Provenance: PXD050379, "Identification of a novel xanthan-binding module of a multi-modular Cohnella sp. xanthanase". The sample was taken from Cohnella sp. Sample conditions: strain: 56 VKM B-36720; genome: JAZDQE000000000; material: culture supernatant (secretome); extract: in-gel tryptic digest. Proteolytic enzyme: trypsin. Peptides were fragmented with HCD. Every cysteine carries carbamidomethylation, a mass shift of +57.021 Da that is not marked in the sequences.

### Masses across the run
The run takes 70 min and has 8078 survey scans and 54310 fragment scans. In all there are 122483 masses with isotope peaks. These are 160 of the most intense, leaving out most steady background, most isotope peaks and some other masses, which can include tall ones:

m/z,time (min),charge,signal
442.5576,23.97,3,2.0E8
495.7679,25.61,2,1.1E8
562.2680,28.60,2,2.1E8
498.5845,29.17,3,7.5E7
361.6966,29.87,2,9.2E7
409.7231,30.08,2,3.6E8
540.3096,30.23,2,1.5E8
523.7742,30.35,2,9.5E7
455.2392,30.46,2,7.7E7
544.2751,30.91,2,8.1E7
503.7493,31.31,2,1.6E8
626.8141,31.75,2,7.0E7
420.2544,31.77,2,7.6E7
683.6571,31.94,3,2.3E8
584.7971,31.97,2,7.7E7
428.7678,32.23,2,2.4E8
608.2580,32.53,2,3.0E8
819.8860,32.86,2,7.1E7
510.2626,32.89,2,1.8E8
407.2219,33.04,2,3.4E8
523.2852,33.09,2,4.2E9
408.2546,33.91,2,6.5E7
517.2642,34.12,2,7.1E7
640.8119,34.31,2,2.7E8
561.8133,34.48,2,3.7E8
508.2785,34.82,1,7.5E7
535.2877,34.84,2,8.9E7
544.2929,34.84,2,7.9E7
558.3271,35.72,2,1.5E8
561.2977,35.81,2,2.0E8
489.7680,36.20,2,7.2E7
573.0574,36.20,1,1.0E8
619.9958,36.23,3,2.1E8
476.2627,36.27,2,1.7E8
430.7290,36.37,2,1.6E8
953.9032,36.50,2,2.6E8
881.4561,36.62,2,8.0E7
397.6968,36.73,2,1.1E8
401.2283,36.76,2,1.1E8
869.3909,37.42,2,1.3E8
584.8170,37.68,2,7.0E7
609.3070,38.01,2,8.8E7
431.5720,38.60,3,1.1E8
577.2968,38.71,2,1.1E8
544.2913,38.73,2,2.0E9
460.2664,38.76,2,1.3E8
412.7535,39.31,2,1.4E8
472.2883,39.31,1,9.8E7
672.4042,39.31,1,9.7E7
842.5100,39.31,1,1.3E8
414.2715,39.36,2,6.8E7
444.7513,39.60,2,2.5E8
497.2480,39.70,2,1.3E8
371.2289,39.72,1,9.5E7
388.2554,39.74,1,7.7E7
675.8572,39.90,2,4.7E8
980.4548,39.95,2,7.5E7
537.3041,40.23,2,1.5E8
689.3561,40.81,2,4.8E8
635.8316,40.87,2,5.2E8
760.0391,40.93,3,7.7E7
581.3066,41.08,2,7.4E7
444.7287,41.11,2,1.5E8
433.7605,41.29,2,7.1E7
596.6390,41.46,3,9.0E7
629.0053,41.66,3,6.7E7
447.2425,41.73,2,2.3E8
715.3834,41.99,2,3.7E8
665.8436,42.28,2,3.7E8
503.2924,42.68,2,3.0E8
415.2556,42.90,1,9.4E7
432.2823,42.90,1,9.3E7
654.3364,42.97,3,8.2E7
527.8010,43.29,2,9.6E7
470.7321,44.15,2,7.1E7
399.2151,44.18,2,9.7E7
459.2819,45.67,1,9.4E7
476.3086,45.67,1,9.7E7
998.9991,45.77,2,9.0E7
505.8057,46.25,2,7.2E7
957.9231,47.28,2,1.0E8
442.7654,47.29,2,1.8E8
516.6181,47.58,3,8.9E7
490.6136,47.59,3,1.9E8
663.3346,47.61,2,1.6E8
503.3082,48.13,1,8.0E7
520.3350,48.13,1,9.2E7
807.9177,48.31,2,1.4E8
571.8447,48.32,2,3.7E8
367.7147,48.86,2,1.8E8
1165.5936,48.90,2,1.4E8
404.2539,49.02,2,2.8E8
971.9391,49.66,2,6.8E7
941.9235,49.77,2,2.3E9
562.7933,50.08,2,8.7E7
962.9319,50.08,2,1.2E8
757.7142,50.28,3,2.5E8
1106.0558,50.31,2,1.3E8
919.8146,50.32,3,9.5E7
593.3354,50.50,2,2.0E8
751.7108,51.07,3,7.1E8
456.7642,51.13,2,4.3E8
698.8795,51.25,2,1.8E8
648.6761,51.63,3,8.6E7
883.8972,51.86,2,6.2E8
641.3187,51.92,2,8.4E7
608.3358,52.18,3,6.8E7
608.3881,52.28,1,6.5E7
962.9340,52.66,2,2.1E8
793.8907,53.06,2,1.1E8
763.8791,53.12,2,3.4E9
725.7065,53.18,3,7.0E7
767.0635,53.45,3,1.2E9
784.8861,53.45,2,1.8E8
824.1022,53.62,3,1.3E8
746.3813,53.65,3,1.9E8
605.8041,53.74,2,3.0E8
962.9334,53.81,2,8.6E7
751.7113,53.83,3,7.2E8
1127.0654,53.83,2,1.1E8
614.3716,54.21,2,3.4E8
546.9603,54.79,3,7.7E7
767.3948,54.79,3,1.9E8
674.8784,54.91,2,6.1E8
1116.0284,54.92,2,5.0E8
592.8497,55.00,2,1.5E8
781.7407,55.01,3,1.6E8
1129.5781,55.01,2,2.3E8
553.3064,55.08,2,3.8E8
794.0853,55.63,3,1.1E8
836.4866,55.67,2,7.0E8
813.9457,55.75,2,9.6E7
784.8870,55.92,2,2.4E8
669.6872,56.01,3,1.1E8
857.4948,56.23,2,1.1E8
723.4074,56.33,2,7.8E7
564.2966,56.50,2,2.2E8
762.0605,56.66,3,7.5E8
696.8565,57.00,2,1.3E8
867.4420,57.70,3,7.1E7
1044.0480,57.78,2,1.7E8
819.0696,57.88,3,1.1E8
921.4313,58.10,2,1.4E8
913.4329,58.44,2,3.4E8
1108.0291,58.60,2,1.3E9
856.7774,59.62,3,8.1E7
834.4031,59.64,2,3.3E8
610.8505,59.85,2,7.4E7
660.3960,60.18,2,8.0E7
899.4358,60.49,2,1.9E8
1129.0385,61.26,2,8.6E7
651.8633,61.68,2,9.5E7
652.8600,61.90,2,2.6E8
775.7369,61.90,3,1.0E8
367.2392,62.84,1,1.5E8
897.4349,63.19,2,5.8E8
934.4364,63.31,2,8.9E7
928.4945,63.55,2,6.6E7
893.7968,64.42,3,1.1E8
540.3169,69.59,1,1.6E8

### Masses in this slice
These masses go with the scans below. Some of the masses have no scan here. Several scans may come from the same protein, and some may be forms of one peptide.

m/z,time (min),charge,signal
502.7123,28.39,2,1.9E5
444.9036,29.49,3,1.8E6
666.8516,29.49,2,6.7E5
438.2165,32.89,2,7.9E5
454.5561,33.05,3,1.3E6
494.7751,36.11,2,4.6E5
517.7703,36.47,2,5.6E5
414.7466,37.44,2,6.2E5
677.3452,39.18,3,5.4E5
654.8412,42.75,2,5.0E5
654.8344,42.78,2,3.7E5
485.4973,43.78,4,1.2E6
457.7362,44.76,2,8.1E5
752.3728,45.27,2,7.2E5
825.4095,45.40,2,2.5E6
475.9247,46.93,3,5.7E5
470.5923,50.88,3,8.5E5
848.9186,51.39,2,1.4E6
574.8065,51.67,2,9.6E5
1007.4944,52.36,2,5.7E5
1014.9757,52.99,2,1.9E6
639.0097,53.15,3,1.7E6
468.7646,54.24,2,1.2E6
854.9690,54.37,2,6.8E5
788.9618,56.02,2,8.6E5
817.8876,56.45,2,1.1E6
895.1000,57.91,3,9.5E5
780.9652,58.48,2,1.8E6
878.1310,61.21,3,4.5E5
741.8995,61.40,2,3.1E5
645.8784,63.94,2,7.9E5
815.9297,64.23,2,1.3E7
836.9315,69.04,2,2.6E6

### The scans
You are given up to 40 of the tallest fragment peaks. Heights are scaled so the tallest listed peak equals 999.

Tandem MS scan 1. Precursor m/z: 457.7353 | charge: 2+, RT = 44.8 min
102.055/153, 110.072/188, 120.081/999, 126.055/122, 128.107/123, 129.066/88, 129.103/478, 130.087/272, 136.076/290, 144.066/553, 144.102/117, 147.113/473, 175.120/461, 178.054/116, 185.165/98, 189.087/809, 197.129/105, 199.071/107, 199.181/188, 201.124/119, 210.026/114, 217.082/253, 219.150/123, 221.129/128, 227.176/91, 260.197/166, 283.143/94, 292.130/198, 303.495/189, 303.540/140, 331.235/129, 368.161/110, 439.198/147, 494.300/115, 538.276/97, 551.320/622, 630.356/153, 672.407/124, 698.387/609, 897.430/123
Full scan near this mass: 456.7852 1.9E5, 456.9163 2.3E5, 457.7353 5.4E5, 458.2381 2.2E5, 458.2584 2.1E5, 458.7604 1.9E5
Putative peptide: DTFGYALK [near certain, 98%]
Peak identities: 147.113 is y1, 260.197 is y2, 331.235 is y3, 494.300 is y4, 551.320 is y5, 698.387 is y6, 217.082 is b2, 129.103 is y1-H2O, 130.087 is y1-NH3, 199.071 is b2-H2O, 189.087 is a2, 292.130 is int GYA, 368.161 is int FGY, 439.198 is int FGYA, 120.081 is immonium F, 136.076 is immonium Y

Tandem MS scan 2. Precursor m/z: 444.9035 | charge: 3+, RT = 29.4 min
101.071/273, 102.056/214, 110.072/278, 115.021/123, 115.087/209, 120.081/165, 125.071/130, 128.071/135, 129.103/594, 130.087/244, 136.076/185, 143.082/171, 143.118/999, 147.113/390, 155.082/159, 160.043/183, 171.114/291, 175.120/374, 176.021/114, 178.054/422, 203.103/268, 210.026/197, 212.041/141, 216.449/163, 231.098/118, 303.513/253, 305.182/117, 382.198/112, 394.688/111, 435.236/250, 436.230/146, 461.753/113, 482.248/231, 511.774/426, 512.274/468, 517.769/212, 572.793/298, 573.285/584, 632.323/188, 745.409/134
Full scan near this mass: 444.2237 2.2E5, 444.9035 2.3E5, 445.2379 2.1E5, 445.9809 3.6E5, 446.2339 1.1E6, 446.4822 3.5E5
Putative peptide: AVQAGTSHYLGTK [very likely, 90%]
Peak identities: 147.113 is y1, 305.182 is y3, 482.248 is y9++, 517.769 is y10++, 171.114 is b2, 129.103 is y1-H2O, 130.087 is y1-NH3, 572.793 is y11-H2O++, 573.285 is y11-NH3++, 143.118 is a2, 101.071 is immonium Q, 110.072 is immonium H, 136.076 is immonium Y

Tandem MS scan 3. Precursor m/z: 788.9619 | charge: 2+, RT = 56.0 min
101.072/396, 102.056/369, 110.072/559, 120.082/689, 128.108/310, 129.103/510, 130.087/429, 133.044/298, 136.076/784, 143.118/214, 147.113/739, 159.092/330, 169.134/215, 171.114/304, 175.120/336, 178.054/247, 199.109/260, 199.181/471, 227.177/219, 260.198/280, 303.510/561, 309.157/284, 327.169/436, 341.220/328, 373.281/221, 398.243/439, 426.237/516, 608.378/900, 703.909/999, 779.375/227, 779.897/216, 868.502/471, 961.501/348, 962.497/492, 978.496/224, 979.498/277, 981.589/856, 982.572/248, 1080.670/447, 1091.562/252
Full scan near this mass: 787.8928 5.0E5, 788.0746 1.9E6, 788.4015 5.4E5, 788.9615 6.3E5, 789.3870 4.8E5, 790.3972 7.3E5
Putative peptide: VAPTQVIM(ox)IPIGPPK [near certain, 99%]
Peak identities: 147.113 is y1, 341.220 is y3, 398.243 is y4, 608.378 is y6, 868.502 is y8, 981.589 is y9, 1080.670 is y10, 703.909 is y13++, 171.114 is b2, 129.103 is y1-H2O, 130.087 is y1-NH3, 426.237 is y8-NH3++, 143.118 is a2, 309.157 is int PTQ-H2O, 327.169 is int PTQ, 101.072 is immonium Q

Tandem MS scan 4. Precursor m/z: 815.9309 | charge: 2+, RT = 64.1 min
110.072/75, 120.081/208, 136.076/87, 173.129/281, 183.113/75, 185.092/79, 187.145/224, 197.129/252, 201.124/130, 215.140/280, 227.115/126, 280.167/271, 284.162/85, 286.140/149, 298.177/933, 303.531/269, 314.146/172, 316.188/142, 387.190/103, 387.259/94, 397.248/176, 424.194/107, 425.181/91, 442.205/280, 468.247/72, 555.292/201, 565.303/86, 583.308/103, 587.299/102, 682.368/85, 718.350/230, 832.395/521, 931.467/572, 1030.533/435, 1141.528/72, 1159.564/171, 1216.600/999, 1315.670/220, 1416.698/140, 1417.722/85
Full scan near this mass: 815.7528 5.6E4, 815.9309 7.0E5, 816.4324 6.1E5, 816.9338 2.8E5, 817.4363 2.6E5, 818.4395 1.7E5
Putative peptide: ITTVGEVVNYIQSHA [near certain, 99%]
Peak identities: 227.115 is y2, 314.146 is y3, 442.205 is y4, 555.292 is y5, 718.350 is y6, 832.395 is y7, 931.467 is y8, 1030.533 is y9, 1159.564 is y10, 1216.600 is y11, 1315.670 is y12, 1416.698 is y13, 215.140 is b2, 316.188 is b3, 424.194 is y4-H2O, 425.181 is y4-NH3, 197.129 is b2-H2O, 298.177 is b3-H2O, 397.248 is b4-H2O, 583.308 is b6-H2O, 187.145 is a2, 173.129 is int TV-CO, 183.113 is int TV-H2O, 201.124 is int TV, 286.140 is int VGE, 387.190 is int TVGE, 110.072 is immonium H, 136.076 is immonium Y

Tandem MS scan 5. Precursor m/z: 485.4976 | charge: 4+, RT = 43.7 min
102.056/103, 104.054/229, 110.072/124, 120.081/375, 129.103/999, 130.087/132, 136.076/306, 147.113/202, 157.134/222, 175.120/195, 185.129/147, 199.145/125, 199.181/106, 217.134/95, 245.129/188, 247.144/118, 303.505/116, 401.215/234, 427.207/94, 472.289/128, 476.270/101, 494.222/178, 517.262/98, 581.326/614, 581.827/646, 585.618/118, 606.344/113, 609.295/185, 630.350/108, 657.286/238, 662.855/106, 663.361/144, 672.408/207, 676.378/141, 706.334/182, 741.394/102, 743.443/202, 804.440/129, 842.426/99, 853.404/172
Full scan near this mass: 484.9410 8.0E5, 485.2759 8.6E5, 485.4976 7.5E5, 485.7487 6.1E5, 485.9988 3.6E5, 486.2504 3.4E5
Putative peptide: LAVRPTSETMFGHMYAK [very likely, 90%]
Peak identities: 147.113 is y1, 706.334 is y6, 853.404 is y7, 427.207 is y7++, 585.618 is y15+++, 609.295 is y16+++, 185.129 is b2, 129.103 is y1-H2O, 130.087 is y1-NH3, 157.134 is a2, 102.056 is immonium E, 104.054 is immonium M, 110.072 is immonium H, 120.081 is immonium F, 136.076 is immonium Y

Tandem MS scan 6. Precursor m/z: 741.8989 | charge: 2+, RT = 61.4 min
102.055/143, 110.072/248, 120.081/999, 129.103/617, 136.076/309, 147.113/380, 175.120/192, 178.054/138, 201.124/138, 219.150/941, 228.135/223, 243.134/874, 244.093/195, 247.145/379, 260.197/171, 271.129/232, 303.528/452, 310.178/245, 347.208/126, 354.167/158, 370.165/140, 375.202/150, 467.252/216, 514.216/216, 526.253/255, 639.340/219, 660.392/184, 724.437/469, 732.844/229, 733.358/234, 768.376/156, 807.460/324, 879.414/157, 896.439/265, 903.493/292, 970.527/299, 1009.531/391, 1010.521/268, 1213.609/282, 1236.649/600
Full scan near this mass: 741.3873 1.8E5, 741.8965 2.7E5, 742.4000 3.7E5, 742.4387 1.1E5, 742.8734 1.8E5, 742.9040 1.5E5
Putative peptide: VFGGLLQEITDYK [near certain, 99%]
Peak identities: 147.113 is y1, 310.178 is y2, 526.253 is y4, 639.340 is y5, 768.376 is y6, 896.439 is y7, 1009.531 is y8, 1236.649 is y11, 247.145 is b2, 129.103 is y1-H2O, 879.414 is y7-NH3, 219.150 is a2, 228.135 is int GGL, 243.134 is int EI, 375.202 is int FGGL, 102.055 is immonium E, 120.081 is immonium F, 136.076 is immonium Y

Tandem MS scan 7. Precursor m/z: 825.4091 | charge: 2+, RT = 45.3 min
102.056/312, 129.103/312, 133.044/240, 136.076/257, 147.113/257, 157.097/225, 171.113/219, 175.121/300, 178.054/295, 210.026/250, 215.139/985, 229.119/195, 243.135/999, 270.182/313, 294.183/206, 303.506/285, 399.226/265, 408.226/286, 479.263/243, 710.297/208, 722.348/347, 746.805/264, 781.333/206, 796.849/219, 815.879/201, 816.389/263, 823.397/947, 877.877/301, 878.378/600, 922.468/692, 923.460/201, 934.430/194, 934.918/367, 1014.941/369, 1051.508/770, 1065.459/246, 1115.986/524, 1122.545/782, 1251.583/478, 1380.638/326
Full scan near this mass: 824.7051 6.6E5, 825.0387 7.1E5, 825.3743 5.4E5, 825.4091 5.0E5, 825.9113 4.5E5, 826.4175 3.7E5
Putative peptide: LGVEEAEVTNEANFK [near certain, 99%]
Peak identities: 147.113 is y1, 294.183 is y2, 408.226 is y3, 479.263 is y4, 722.348 is y6, 823.397 is y7, 922.468 is y8, 1051.508 is y9, 1122.545 is y10, 1251.583 is y11, 1380.638 is y12, 171.113 is b2, 270.182 is b3, 399.226 is b4, 129.103 is y1-H2O, 157.097 is int GV, 229.119 is int VE, 102.056 is immonium E

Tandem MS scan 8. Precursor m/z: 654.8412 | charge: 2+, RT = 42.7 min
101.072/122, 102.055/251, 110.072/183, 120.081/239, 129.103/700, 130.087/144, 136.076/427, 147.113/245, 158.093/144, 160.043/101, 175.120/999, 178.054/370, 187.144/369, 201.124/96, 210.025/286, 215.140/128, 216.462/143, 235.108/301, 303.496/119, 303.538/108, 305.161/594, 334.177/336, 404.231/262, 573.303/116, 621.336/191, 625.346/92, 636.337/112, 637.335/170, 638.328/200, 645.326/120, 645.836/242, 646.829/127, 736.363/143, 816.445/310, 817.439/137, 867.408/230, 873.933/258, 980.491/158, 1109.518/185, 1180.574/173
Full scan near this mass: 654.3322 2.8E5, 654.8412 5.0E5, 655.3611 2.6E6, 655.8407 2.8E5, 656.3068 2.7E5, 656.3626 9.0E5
Putative peptide: KAELMDYSPVR [near certain, 99%]
Peak identities: 175.120 is y1, 621.336 is y5, 736.363 is y6, 867.408 is y7, 980.491 is y8, 1109.518 is y9, 1180.574 is y10, 573.303 is b5, 158.093 is y1-NH3, 645.836 is precursor-H2O++, 102.055 is immonium E, 136.076 is immonium Y

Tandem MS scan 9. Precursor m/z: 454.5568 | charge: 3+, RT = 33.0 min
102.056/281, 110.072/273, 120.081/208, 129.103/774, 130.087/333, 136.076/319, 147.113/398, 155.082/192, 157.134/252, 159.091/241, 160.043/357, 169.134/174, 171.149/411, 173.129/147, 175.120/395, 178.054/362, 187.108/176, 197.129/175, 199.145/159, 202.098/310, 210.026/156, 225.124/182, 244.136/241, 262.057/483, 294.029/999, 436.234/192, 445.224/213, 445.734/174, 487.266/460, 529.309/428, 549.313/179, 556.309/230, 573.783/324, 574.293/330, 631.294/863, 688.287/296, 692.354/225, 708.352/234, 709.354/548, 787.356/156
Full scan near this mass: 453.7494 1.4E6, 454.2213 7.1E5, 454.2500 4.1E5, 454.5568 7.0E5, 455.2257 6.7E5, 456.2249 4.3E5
Putative peptide: VDDRSDVSPGWK via the M+1 peak [near certain, 99%]
Peak identities: 147.113 is y1, 487.266 is y4, 244.136 is y4++, 574.293 is y5, 573.783 is y10++, 631.294 is y11++, 688.287 is b6, 787.356 is b7, 129.103 is y1-H2O, 130.087 is y1-NH3, 187.108 is a2, 159.091 is immonium W

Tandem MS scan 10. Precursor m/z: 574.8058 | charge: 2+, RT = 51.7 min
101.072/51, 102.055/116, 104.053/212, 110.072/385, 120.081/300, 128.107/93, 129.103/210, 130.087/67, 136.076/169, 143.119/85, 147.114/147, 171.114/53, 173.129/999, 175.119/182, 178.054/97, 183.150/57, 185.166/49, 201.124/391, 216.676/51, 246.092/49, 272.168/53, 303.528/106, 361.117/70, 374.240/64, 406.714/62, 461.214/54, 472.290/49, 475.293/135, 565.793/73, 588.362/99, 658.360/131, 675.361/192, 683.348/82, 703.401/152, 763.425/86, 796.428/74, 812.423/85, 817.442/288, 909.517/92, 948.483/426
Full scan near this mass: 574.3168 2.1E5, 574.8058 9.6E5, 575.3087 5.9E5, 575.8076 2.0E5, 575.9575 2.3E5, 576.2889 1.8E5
Putative peptide: SIMNDITNLK [near certain, 99%]
Peak identities: 147.114 is y1, 374.240 is y3, 475.293 is y4, 703.401 is y6, 817.442 is y7, 948.483 is y8, 201.124 is b2, 129.103 is y1-H2O, 130.087 is y1-NH3, 173.129 is a2, 565.793 is precursor-H2O++, 246.092 is int MN, 361.117 is int MND, 104.053 is immonium M

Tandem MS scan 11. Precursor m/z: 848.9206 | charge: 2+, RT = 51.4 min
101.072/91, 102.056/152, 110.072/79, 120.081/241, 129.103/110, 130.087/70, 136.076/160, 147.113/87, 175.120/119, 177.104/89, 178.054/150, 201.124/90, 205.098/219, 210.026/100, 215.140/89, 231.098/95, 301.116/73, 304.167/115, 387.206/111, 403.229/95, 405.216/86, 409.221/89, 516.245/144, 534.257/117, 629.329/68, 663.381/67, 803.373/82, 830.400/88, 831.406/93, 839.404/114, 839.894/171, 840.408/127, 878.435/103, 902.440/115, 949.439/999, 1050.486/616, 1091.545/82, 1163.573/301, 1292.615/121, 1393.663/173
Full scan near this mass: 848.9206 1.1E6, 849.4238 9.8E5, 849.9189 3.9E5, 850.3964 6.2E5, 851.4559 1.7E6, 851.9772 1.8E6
Putative peptide: GFVTEITPQAEDFSR [near certain, 99%]
Peak identities: 175.120 is y1, 409.221 is y3, 949.439 is y8, 1050.486 is y9, 1163.573 is y10, 1292.615 is y11, 1393.663 is y12, 205.098 is b2, 304.167 is b3, 405.216 is b4, 534.257 is b5, 387.206 is b4-H2O, 516.245 is b5-H2O, 629.329 is b6-H2O, 177.104 is a2, 840.408 is precursor-NH3++, 201.124 is int VT, 215.140 is int IT, 231.098 is int TE, 101.072 is immonium Q, 102.056 is immonium E, 120.081 is immonium F

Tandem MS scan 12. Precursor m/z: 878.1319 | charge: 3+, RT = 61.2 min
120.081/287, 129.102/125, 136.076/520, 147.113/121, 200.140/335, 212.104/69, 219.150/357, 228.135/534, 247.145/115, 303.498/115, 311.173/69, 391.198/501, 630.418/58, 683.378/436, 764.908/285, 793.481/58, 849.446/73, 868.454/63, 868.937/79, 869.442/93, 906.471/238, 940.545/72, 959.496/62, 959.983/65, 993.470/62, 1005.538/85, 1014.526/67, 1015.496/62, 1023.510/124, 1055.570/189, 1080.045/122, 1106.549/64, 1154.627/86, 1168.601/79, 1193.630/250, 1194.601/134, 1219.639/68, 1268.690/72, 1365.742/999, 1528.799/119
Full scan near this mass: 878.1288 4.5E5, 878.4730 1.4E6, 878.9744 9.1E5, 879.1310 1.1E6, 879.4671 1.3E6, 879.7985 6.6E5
Putative peptide: VFGGLLQEITDYKYVGPGNSTFVK [very likely, 90%]
Peak identities: 147.113 is y1, 849.446 is y8, 906.471 is y9, 1005.538 is y10, 1168.601 is y11, 959.496 is y17++, 1023.510 is y18++, 1080.045 is y19++, 1193.630 is y22++, 247.145 is b2, 129.102 is y1-H2O, 219.150 is a2, 212.104 is int GPG, 228.135 is int GGL, 311.173 is int VGPG, 120.081 is immonium F, 136.076 is immonium Y

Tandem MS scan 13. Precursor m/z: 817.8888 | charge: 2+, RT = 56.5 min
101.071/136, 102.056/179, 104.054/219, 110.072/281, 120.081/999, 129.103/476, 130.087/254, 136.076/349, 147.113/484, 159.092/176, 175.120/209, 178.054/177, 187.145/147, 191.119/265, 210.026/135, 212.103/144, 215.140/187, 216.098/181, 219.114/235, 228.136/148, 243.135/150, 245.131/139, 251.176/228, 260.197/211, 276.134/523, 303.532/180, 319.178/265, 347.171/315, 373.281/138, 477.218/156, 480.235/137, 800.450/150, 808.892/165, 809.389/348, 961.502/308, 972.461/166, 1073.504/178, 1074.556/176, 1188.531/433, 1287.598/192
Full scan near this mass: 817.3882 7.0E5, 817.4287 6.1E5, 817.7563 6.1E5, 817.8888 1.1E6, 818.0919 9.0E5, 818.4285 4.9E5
Putative peptide: FAGAVDTYSIEAMMK via the M+1 peak [near certain, 99%]
Peak identities: 147.113 is y1, 480.235 is y4, 809.389 is y7, 972.461 is y8, 1073.504 is y9, 1188.531 is y10, 1287.598 is y11, 219.114 is b2, 276.134 is b3, 347.171 is b4, 129.103 is y1-H2O, 130.087 is y1-NH3, 191.119 is a2, 319.178 is a4, 215.140 is int IE-CO, 228.136 is int GAV, 243.135 is int IE, 102.056 is immonium E, 104.054 is immonium M, 120.081 is immonium F, 136.076 is immonium Y

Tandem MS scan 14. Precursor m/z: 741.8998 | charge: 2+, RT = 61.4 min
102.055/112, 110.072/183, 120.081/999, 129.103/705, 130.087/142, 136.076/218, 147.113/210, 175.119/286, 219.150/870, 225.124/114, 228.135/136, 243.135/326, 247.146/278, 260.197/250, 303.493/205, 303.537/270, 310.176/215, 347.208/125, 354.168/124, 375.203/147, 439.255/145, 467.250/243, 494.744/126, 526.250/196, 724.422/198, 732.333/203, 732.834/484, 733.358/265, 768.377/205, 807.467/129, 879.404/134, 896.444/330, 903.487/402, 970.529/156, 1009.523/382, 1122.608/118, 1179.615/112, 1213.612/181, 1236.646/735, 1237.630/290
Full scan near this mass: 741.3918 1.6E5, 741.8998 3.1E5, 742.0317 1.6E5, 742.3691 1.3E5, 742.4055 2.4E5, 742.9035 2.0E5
Same precursor as scan 6 and at about the same time. Shared peaks include scan 6's b2, y1, y2, y4, y6, y7, y8 and y11.
Putative peptide: VFGGLLQEITDYK [near certain, 99%]
Peak identities: 147.113 is y1, 310.176 is y2, 526.250 is y4, 768.377 is y6, 896.444 is y7, 1009.523 is y8, 1122.608 is y9, 1179.615 is y10, 1236.646 is y11, 247.146 is b2, 129.103 is y1-H2O, 130.087 is y1-NH3, 879.404 is y7-NH3, 219.150 is a2, 225.124 is int EI-H2O, 228.135 is int GGL, 243.135 is int EI, 375.203 is int FGGL, 102.055 is immonium E, 120.081 is immonium F, 136.076 is immonium Y

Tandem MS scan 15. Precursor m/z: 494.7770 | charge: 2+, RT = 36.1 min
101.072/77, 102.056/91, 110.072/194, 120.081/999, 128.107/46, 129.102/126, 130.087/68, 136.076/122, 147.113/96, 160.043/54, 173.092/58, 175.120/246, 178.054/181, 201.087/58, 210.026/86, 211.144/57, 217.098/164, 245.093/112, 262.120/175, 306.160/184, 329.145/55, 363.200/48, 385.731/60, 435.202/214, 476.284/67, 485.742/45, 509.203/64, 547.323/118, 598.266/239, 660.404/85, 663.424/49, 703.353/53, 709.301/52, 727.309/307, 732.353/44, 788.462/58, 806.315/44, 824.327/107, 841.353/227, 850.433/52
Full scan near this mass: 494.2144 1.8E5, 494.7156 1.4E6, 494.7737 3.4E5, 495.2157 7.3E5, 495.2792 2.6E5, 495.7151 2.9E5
Putative peptide: AEQLALTSR [near certain, 99%]
Peak identities: 175.120 is y1, 363.200 is y3, 476.284 is y4, 547.323 is y5, 660.404 is y6, 788.462 is y7, 201.087 is b2, 329.145 is b3, 385.731 is y7-H2O++, 173.092 is a2, 101.072 is immonium Q, 102.056 is immonium E

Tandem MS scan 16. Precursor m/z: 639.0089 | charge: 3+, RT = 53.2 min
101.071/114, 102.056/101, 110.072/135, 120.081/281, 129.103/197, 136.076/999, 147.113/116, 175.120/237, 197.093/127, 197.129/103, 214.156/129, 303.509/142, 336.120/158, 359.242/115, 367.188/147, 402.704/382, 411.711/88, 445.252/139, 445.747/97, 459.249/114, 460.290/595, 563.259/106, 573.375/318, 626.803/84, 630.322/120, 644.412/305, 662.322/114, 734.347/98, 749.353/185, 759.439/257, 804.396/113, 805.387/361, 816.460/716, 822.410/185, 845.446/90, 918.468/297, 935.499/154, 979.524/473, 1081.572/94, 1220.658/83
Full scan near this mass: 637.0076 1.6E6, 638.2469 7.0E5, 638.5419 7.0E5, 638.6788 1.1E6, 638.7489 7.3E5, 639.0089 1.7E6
Putative peptide: QLDSHIGAIYGDAITIAR via the M+1 peak [near certain, 99%]
Peak identities: 175.120 is y1, 359.242 is y3, 460.290 is y4, 573.375 is y5, 644.412 is y6, 759.439 is y7, 816.460 is y8, 979.524 is y9, 1220.658 is y12, 822.410 is b8, 411.711 is b8++, 935.499 is b9, 563.259 is b5-H2O, 734.347 is b7-NH3, 367.188 is b7-H2O++, 804.396 is b8-H2O, 805.387 is b8-NH3, 402.704 is b8-H2O++, 918.468 is b9-NH3, 459.249 is b9-H2O++, 626.803 is b12-H2O++, 662.322 is b13-H2O++, 101.071 is a1, 214.156 is a2, 336.120 is int YGD, 110.072 is immonium H, 136.076 is immonium Y

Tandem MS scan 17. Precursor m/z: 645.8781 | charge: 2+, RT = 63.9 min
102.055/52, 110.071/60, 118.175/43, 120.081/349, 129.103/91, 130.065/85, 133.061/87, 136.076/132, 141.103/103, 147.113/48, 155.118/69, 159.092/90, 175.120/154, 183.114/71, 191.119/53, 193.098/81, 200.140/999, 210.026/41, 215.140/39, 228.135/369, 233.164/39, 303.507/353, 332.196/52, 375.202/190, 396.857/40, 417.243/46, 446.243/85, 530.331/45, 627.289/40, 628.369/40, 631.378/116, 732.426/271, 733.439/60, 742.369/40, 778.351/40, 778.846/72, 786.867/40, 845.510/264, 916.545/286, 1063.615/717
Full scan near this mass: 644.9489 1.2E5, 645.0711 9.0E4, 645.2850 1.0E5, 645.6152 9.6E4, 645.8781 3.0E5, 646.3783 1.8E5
Putative peptide: NIFALTTILER [near certain, 99%]
Peak identities: 175.120 is y1, 417.243 is y3, 530.331 is y4, 631.378 is y5, 732.426 is y6, 845.510 is y7, 916.545 is y8, 1063.615 is y9, 228.135 is b2, 375.202 is b3, 446.243 is b4, 200.140 is a2, 215.140 is int LT, 332.196 is int IFA, 102.055 is immonium E, 120.081 is immonium F

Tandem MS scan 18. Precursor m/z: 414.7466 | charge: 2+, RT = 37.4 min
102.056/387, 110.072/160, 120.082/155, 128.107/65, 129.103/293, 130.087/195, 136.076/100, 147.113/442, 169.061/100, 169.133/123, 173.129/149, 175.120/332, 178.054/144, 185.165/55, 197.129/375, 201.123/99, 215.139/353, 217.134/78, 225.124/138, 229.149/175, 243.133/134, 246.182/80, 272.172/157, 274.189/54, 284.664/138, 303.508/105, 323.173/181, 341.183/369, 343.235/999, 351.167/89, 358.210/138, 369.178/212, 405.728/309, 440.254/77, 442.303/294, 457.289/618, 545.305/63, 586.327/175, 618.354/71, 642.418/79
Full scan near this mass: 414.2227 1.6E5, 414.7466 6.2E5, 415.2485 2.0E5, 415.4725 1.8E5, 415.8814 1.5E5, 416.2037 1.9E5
Putative peptide: EGSLVPVK [near certain, 99%]
Peak identities: 147.113 is y1, 246.182 is y2, 343.235 is y3, 442.303 is y4, 642.418 is y6, 129.103 is y1-H2O, 130.087 is y1-NH3, 169.061 is b2-H2O, 369.178 is b4-H2O, 102.056 is a1

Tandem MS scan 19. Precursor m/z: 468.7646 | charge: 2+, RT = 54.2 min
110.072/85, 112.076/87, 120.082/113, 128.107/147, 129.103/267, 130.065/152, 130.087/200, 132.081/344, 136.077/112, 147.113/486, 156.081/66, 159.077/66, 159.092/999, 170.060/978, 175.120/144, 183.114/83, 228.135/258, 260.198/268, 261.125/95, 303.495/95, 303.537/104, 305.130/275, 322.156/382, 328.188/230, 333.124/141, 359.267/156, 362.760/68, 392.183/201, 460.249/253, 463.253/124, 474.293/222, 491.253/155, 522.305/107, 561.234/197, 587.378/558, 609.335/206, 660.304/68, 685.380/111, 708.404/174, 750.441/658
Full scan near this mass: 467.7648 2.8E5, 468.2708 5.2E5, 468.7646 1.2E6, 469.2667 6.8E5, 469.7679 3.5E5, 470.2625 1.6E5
Putative peptide: WYIDVIK [near certain, 99%]
Peak identities: 147.113 is y1, 260.198 is y2, 359.267 is y3, 474.293 is y4, 587.378 is y5, 750.441 is y6, 129.103 is y1-H2O, 130.087 is y1-NH3, 322.156 is a2, 460.249 is precursor-NH3++, 328.188 is int IDV, 392.183 is int YID, 491.253 is int YIDV, 136.077 is immonium Y, 159.092 is immonium W

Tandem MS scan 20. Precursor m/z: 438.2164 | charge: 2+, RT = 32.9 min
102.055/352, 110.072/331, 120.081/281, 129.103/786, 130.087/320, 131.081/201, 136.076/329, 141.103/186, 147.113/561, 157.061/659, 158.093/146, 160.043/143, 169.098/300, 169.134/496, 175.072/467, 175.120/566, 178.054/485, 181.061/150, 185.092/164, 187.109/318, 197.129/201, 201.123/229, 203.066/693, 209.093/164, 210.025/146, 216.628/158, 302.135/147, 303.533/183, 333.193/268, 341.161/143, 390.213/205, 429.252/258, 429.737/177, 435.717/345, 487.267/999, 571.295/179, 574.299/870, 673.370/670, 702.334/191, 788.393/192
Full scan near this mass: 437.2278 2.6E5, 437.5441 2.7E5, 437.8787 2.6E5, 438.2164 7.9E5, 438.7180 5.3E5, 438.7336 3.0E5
Putative peptide: SDVSPGWK [near certain, 99%]
Peak identities: 147.113 is y1, 333.193 is y2, 390.213 is y3, 487.267 is y4, 574.299 is y5, 673.370 is y6, 788.393 is y7, 203.066 is b2, 302.135 is b3, 129.103 is y1-H2O, 130.087 is y1-NH3, 175.072 is a2, 341.161 is int PGW

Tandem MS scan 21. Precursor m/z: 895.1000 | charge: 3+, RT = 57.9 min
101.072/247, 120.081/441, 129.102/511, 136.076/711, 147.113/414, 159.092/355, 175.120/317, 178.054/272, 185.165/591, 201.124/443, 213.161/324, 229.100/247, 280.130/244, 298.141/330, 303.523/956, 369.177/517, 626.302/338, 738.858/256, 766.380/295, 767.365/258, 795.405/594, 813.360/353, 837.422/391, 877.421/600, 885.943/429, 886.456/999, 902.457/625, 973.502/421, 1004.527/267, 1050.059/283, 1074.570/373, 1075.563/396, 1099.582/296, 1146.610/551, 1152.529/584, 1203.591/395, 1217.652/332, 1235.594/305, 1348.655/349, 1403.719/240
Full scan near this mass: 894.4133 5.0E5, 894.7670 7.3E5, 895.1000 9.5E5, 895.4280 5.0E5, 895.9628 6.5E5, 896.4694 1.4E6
Putative peptide: EHVEGFNPELPMVTEAGGEILEER via the M+1 peak [very likely, 90%]
Peak identities: 175.120 is y1, 902.457 is y8, 973.502 is y9, 1203.591 is y11, 813.360 is b7, 1152.529 is b10, 120.081 is immonium F

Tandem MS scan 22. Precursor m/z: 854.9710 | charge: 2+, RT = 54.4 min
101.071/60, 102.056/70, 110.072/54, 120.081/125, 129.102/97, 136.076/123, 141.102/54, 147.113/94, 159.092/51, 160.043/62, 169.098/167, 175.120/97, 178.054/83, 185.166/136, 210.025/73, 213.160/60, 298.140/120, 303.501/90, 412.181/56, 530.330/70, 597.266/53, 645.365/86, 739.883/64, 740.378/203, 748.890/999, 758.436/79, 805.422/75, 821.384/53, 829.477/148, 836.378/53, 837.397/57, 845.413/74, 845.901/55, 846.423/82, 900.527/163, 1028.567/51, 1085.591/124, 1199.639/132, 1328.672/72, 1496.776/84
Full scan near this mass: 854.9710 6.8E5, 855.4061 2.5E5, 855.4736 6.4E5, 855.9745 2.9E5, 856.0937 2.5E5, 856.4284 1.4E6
Putative peptide: VLPAENGQAAIDILER [near certain, 99%]
Peak identities: 175.120 is y1, 530.330 is y4, 645.365 is y5, 758.436 is y6, 829.477 is y7, 900.527 is y8, 1028.567 is y9, 1085.591 is y10, 1199.639 is y11, 1328.672 is y12, 1496.776 is y14, 748.890 is y14++, 805.422 is y15++, 213.160 is b2, 739.883 is y14-H2O++, 740.378 is y14-NH3++, 185.166 is a2, 141.102 is int PA-CO, 169.098 is int PA, 298.140 is int PAE, 412.181 is int PAEN, 597.266 is int PAENGQ, 101.071 is immonium Q, 102.056 is immonium E

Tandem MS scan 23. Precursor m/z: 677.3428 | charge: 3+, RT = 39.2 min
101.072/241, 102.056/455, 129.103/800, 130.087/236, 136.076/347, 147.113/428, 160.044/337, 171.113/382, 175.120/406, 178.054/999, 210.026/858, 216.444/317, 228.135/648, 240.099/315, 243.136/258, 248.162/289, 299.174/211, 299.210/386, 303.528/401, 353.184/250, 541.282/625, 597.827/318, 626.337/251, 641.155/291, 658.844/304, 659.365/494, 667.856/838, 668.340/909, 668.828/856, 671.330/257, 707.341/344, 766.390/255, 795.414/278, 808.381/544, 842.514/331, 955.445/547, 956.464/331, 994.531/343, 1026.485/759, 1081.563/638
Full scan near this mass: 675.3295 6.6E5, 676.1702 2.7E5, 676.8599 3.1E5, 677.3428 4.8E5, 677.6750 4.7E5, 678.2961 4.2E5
Putative peptide: QQLELQNTNEELEDKAK [toss-up, 60%]
Peak identities: 147.113 is y1, 766.390 is y13++, 129.103 is y1-H2O, 130.087 is y1-NH3, 240.099 is b2-NH3, 353.184 is b3-NH3, 101.072 is a1, 671.330 is precursor-H2O+++, 102.056 is immonium E

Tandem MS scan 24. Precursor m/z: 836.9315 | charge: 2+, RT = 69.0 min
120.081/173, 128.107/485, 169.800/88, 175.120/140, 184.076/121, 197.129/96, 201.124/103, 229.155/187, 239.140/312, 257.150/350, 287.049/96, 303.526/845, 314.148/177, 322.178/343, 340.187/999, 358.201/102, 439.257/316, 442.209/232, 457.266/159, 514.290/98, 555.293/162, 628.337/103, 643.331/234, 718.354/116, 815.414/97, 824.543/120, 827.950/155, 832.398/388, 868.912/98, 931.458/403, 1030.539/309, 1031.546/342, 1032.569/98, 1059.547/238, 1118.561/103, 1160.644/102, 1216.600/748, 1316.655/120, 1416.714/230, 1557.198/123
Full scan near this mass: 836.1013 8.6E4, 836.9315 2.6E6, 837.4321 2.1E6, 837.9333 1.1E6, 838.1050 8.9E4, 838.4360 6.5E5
Against scan 4, the neutral mass is about 42.00 Da heavier. Recurring here: scan 4's y4, y5, y6, y7, y8, y9, y11 and y13.
Putative peptide: (ac)-ITTVGEVVNYIQSHA [very likely, 85%]
Peak identities: 314.148 is y3, 442.209 is y4, 555.293 is y5, 718.354 is y6, 832.398 is y7, 931.458 is y8, 1030.539 is y9, 1216.600 is y11, 1416.714 is y13, 257.150 is b2, 358.201 is b3, 457.266 is b4, 514.290 is b5, 643.331 is b6, 1118.561 is b10, 239.140 is b2-H2O, 340.187 is b3-H2O, 439.257 is b4-H2O, 128.107 is a1, 229.155 is a2, 201.124 is int TV, 1031.546 is y9 isotope

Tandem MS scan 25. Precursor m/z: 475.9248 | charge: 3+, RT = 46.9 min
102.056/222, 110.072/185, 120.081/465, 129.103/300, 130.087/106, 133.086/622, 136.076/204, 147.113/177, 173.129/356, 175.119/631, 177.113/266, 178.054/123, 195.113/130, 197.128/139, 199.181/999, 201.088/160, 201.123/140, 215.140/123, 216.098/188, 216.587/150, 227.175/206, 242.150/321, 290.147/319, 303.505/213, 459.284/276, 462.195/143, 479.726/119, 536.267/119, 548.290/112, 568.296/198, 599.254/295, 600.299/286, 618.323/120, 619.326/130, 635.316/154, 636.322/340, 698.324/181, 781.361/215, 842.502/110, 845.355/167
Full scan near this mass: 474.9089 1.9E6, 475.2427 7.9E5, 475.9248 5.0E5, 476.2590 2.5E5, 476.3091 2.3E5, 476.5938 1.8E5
Putative peptide: LIGALIM(ox)VHGDDR [near certain, 99%]
Peak identities: 175.119 is y1, 290.147 is y2, 462.195 is y4, 599.254 is y5, 698.324 is y6, 845.355 is y7, 479.726 is y8++, 536.267 is y9++, 600.299 is y11++, 227.175 is b2, 781.361 is y7-CH4SO, 568.296 is y11-CH4SO++, 199.181 is a2, 242.150 is int IGA, 110.072 is immonium H

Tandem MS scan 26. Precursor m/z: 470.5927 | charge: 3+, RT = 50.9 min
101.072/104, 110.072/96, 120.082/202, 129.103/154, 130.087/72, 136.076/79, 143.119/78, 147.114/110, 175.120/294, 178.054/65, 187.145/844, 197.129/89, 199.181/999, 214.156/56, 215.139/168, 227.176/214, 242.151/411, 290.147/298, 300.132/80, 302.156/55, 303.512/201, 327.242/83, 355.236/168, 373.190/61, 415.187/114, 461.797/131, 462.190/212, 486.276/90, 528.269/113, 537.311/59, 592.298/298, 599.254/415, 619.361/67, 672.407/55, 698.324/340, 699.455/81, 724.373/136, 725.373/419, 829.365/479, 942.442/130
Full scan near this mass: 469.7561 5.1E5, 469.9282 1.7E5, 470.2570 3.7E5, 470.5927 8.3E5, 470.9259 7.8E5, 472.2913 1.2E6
Relative to scan 25, the neutral mass is about 16.00 Da lighter. Shared peaks include that scan's b2, y1, y2, y4, y5 and y6. Moved by the same mass, divided by the ion's charge: scan 25's y7 to 829.365, y9++ to 528.269, y11++ to 592.298.
Putative peptide: LIGALIMVHGDDR [near certain, 99%]
Peak identities: 175.120 is y1, 290.147 is y2, 462.190 is y4, 599.254 is y5, 300.132 is y5++, 698.324 is y6, 829.365 is y7, 415.187 is y7++, 942.442 is y8, 528.269 is y9++, 592.298 is y11++, 227.176 is b2, 355.236 is b4, 199.181 is a2, 327.242 is a4, 242.151 is int IGA, 110.072 is immonium H

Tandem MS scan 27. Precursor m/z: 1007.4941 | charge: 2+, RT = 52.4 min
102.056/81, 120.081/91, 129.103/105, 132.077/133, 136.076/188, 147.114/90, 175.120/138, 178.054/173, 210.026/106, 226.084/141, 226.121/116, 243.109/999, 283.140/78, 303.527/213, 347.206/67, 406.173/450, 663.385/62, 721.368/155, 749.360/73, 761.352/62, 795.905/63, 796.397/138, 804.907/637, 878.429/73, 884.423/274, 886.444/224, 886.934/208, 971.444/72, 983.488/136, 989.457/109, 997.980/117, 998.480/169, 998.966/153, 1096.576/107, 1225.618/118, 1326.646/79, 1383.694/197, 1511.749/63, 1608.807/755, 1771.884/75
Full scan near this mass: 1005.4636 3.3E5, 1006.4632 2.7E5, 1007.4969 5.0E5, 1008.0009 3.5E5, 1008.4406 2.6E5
Putative peptide: NQYPQGTELVYSTWTAR [near certain, 99%]
Peak identities: 175.120 is y1, 347.206 is y3, 721.368 is y6, 884.423 is y7, 983.488 is y8, 1096.576 is y9, 1225.618 is y10, 1326.646 is y11, 1383.694 is y12, 1511.749 is y13, 1608.807 is y14, 804.907 is y14++, 1771.884 is y15, 886.444 is y15++, 243.109 is b2, 406.173 is b3, 795.905 is y14-H2O++, 796.397 is y14-NH3++, 226.084 is b2-NH3, 998.480 is precursor-H2O++, 998.966 is precursor-NH3++, 226.121 is int PQ, 283.140 is int PQG, 102.056 is immonium E, 136.076 is immonium Y

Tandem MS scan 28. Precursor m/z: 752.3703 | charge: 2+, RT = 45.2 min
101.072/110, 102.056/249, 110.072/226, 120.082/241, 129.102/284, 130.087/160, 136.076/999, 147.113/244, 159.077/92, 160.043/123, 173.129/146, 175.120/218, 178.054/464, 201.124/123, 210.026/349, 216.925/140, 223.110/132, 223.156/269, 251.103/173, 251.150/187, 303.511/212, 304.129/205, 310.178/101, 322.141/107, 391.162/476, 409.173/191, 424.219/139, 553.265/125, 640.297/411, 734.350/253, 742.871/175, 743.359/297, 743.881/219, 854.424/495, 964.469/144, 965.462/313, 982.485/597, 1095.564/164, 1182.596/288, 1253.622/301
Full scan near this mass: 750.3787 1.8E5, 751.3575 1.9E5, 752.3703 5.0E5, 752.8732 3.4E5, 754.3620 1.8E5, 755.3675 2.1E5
Putative peptide: none found

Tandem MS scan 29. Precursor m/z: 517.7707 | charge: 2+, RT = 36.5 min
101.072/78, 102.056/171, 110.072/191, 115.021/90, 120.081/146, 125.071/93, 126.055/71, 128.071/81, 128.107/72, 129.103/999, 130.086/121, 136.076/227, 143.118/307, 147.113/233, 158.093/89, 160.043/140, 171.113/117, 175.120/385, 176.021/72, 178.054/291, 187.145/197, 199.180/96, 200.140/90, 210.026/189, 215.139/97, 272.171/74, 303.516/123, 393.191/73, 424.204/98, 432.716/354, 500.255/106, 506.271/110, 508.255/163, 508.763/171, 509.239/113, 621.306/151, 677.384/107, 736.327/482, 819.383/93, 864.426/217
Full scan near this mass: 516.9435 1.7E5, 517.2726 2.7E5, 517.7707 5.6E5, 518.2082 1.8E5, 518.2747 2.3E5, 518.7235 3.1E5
Putative peptide: GLKDDIMSR [near certain, 99%]
Peak identities: 175.120 is y1, 393.191 is y3, 506.271 is y4, 621.306 is y5, 736.327 is y6, 864.426 is y7, 432.716 is y7++, 171.113 is b2, 158.093 is y1-NH3, 424.204 is y7-NH3++, 143.118 is a2, 508.763 is precursor-H2O++

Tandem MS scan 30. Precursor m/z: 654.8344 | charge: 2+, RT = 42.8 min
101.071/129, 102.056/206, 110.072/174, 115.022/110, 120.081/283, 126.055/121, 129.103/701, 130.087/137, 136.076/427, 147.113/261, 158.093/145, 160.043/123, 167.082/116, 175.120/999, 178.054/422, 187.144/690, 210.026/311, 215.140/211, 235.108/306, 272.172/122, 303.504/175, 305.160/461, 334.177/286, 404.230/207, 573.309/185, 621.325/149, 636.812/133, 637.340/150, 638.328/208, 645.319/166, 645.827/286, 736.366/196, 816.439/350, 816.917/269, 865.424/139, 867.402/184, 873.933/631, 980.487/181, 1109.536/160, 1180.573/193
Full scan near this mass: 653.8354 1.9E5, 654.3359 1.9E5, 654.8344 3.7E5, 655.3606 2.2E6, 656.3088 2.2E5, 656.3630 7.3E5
Same precursor as scan 8 and at about the same time. Recurring here: scan 8's b5, y1, y6, y7, y8, y9 and y10.
Putative peptide: KAELMDYSPVR [near certain, 99%]
Peak identities: 175.120 is y1, 736.366 is y6, 867.402 is y7, 980.487 is y8, 1109.536 is y9, 1180.573 is y10, 573.309 is b5, 158.093 is y1-NH3, 645.827 is precursor-H2O++, 102.056 is immonium E, 136.076 is immonium Y

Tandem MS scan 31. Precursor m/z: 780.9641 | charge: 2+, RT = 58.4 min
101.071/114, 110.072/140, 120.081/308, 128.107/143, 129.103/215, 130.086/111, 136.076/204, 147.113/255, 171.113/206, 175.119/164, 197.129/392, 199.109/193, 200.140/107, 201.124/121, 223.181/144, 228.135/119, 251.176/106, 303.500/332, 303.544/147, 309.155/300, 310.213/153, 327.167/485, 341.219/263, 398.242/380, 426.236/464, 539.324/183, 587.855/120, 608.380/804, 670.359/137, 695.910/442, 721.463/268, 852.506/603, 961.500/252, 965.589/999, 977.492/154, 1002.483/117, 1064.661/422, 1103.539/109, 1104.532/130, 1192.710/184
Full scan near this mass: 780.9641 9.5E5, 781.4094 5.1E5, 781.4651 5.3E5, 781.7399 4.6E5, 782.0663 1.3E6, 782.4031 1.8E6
Compared with scan 3, the neutral mass is about 16.00 Da lighter. The peaks in common include that scan's b2, y1, y3, y4 and y6. Moved by the same mass, divided by the ion's charge: scan 3's y8 to 852.506, y9 to 965.589, y10 to 1064.661, y13++ to 695.910.
Putative peptide: VAPTQVIMIPIGPPK [near certain, 99%]
Peak identities: 147.113 is y1, 341.219 is y3, 398.242 is y4, 608.380 is y6, 721.463 is y7, 852.506 is y8, 965.589 is y9, 1064.661 is y10, 1192.710 is y11, 695.910 is y13++, 171.113 is b2, 129.103 is y1-H2O, 130.086 is y1-NH3, 199.109 is int PT, 200.140 is int QV-CO, 228.135 is int QV, 309.155 is int PTQ-H2O, 327.167 is int PTQ, 426.236 is int PTQV, 539.324 is int PTQVI, 670.359 is int PTQVIM, 101.071 is immonium Q

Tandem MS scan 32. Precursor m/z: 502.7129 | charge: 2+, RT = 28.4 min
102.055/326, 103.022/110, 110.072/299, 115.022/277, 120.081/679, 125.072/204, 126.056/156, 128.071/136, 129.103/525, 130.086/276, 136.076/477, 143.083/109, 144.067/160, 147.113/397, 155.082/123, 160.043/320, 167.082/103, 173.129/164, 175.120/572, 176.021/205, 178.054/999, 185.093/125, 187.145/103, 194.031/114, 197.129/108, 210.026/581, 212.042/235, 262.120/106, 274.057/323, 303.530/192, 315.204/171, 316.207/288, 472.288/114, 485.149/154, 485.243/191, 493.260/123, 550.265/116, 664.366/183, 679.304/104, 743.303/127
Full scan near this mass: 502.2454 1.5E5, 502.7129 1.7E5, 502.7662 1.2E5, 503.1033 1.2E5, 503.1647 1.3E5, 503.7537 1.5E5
Putative peptide: FNEYEM(ox)R [likely, 75%]
Peak identities: 175.120 is y1, 743.303 is y5, 262.120 is b2, 550.265 is y4-CH4SO, 679.304 is y5-CH4SO, 102.055 is immonium E, 120.081 is immonium F, 136.076 is immonium Y

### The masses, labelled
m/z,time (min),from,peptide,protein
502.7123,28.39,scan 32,FNEYEM(ox)R (uncertain),"proS, if the peptide is right"
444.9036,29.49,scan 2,AVQAGTSHYLGTK,proS
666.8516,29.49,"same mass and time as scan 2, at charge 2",AVQAGTSHYLGTK,proS
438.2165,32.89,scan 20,SDVSPGWK,proS
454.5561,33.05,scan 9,VDDRSDVSPGWK via the M+1 peak,proS
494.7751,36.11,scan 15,AEQLALTSR,histidine kinase (A0ABT6TGS6)
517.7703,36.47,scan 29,GLKDDIMSR,Nicotinamide phosphoribosyltransferase (A0ABT6TPE8)
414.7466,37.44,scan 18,EGSLVPVK,Nicotinamide phosphoribosyltransferase (A0ABT6TPE8)
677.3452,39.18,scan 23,QQLELQNTNEELEDKAK (uncertain),"histidine kinase (A0ABT6TGS6), if the peptide is right"
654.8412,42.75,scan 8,KAELMDYSPVR,proS
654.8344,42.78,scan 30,KAELMDYSPVR,proS
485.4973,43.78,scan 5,LAVRPTSETMFGHMYAK,proS
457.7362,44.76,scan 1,DTFGYALK,Nicotinamide phosphoribosyltransferase (A0ABT6TPE8)
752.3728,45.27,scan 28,unassigned,-
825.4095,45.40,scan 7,LGVEEAEVTNEANFK,acpP
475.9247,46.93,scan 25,LIGALIM(ox)VHGDDR,proS
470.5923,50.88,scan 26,LIGALIMVHGDDR,proS
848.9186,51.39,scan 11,GFVTEITPQAEDFSR,proS
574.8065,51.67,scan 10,SIMNDITNLK,DUF5057 domain-containing protein (A0ABT6TBV2)
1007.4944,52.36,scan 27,NQYPQGTELVYSTWTAR,Nicotinamide phosphoribosyltransferase (A0ABT6TPE8)
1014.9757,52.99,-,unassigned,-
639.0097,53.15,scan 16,QLDSHIGAIYGDAITIAR via the M+1 peak,Nicotinamide phosphoribosyltransferase (A0ABT6TPE8)
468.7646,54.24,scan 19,WYIDVIK,proS
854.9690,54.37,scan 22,VLPAENGQAAIDILER,histidine kinase (A0ABT6TGS6)
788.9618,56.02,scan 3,VAPTQVIM(ox)IPIGPPK,proS
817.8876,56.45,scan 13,FAGAVDTYSIEAMMK via the M+1 peak,proS
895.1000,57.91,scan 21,EHVEGFNPELPMVTEAGGEILEER via the M+1 peak,proS
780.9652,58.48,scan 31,VAPTQVIMIPIGPPK,proS
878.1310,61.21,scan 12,VFGGLLQEITDYKYVGPGNSTFVK,Uncharacterized protein (A0ABT6TSE8)
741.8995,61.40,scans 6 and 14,VFGGLLQEITDYK,Uncharacterized protein (A0ABT6TSE8)
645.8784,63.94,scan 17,NIFALTTILER,histidine kinase (A0ABT6TGS6)
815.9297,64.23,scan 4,ITTVGEVVNYIQSHA,acpP
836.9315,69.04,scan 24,(ac)-ITTVGEVVNYIQSHA,acpP

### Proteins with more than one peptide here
- Scans 1, 16, 18, 27 and 29: 5 peptides of Nicotinamide phosphoribosyltransferase (KB449_27480, A0ABT6TPE8, Cohnella hashimotonis). These scans cover residues 25-41, 120-127, 295-303, 354-371 and 404-411 of its 500 residues.
- Scans 2, 3, 5, 8, 9, 11, 13, 19, 20, 21, 25, 26, 30 and 31: 11 peptides of Proline--tRNA ligase (proS, A0ABT6TK04, Cohnella hashimotonis). These scans cover residues 6-38, 86-126, 209-223, 227-239, 269-281, 289-303 and 328-339 of its 482 residues. Scan 32 may belong here too.
- Scans 4, 7 and 24: 2 peptides of Acyl carrier protein (acpP, A0ABT6TKB6, Cohnella hashimotonis). These scans cover residues 16-30 and 63-77 of its 77 residues.
- Scans 6, 12 and 14: 2 peptides of Uncharacterized protein (KB449_32270, A0ABT6TSE8, Cohnella hashimotonis). These scans cover residues 116-139 of its 159 residues.
- Scans 15, 17 and 22: 3 peptides of histidine kinase (KB449_13780, A0ABT6TGS6, Cohnella hashimotonis). These scans cover residues 1217-1225, 1792-1802 and 1807-1822 of its 1905 residues. Scan 23 may belong here too.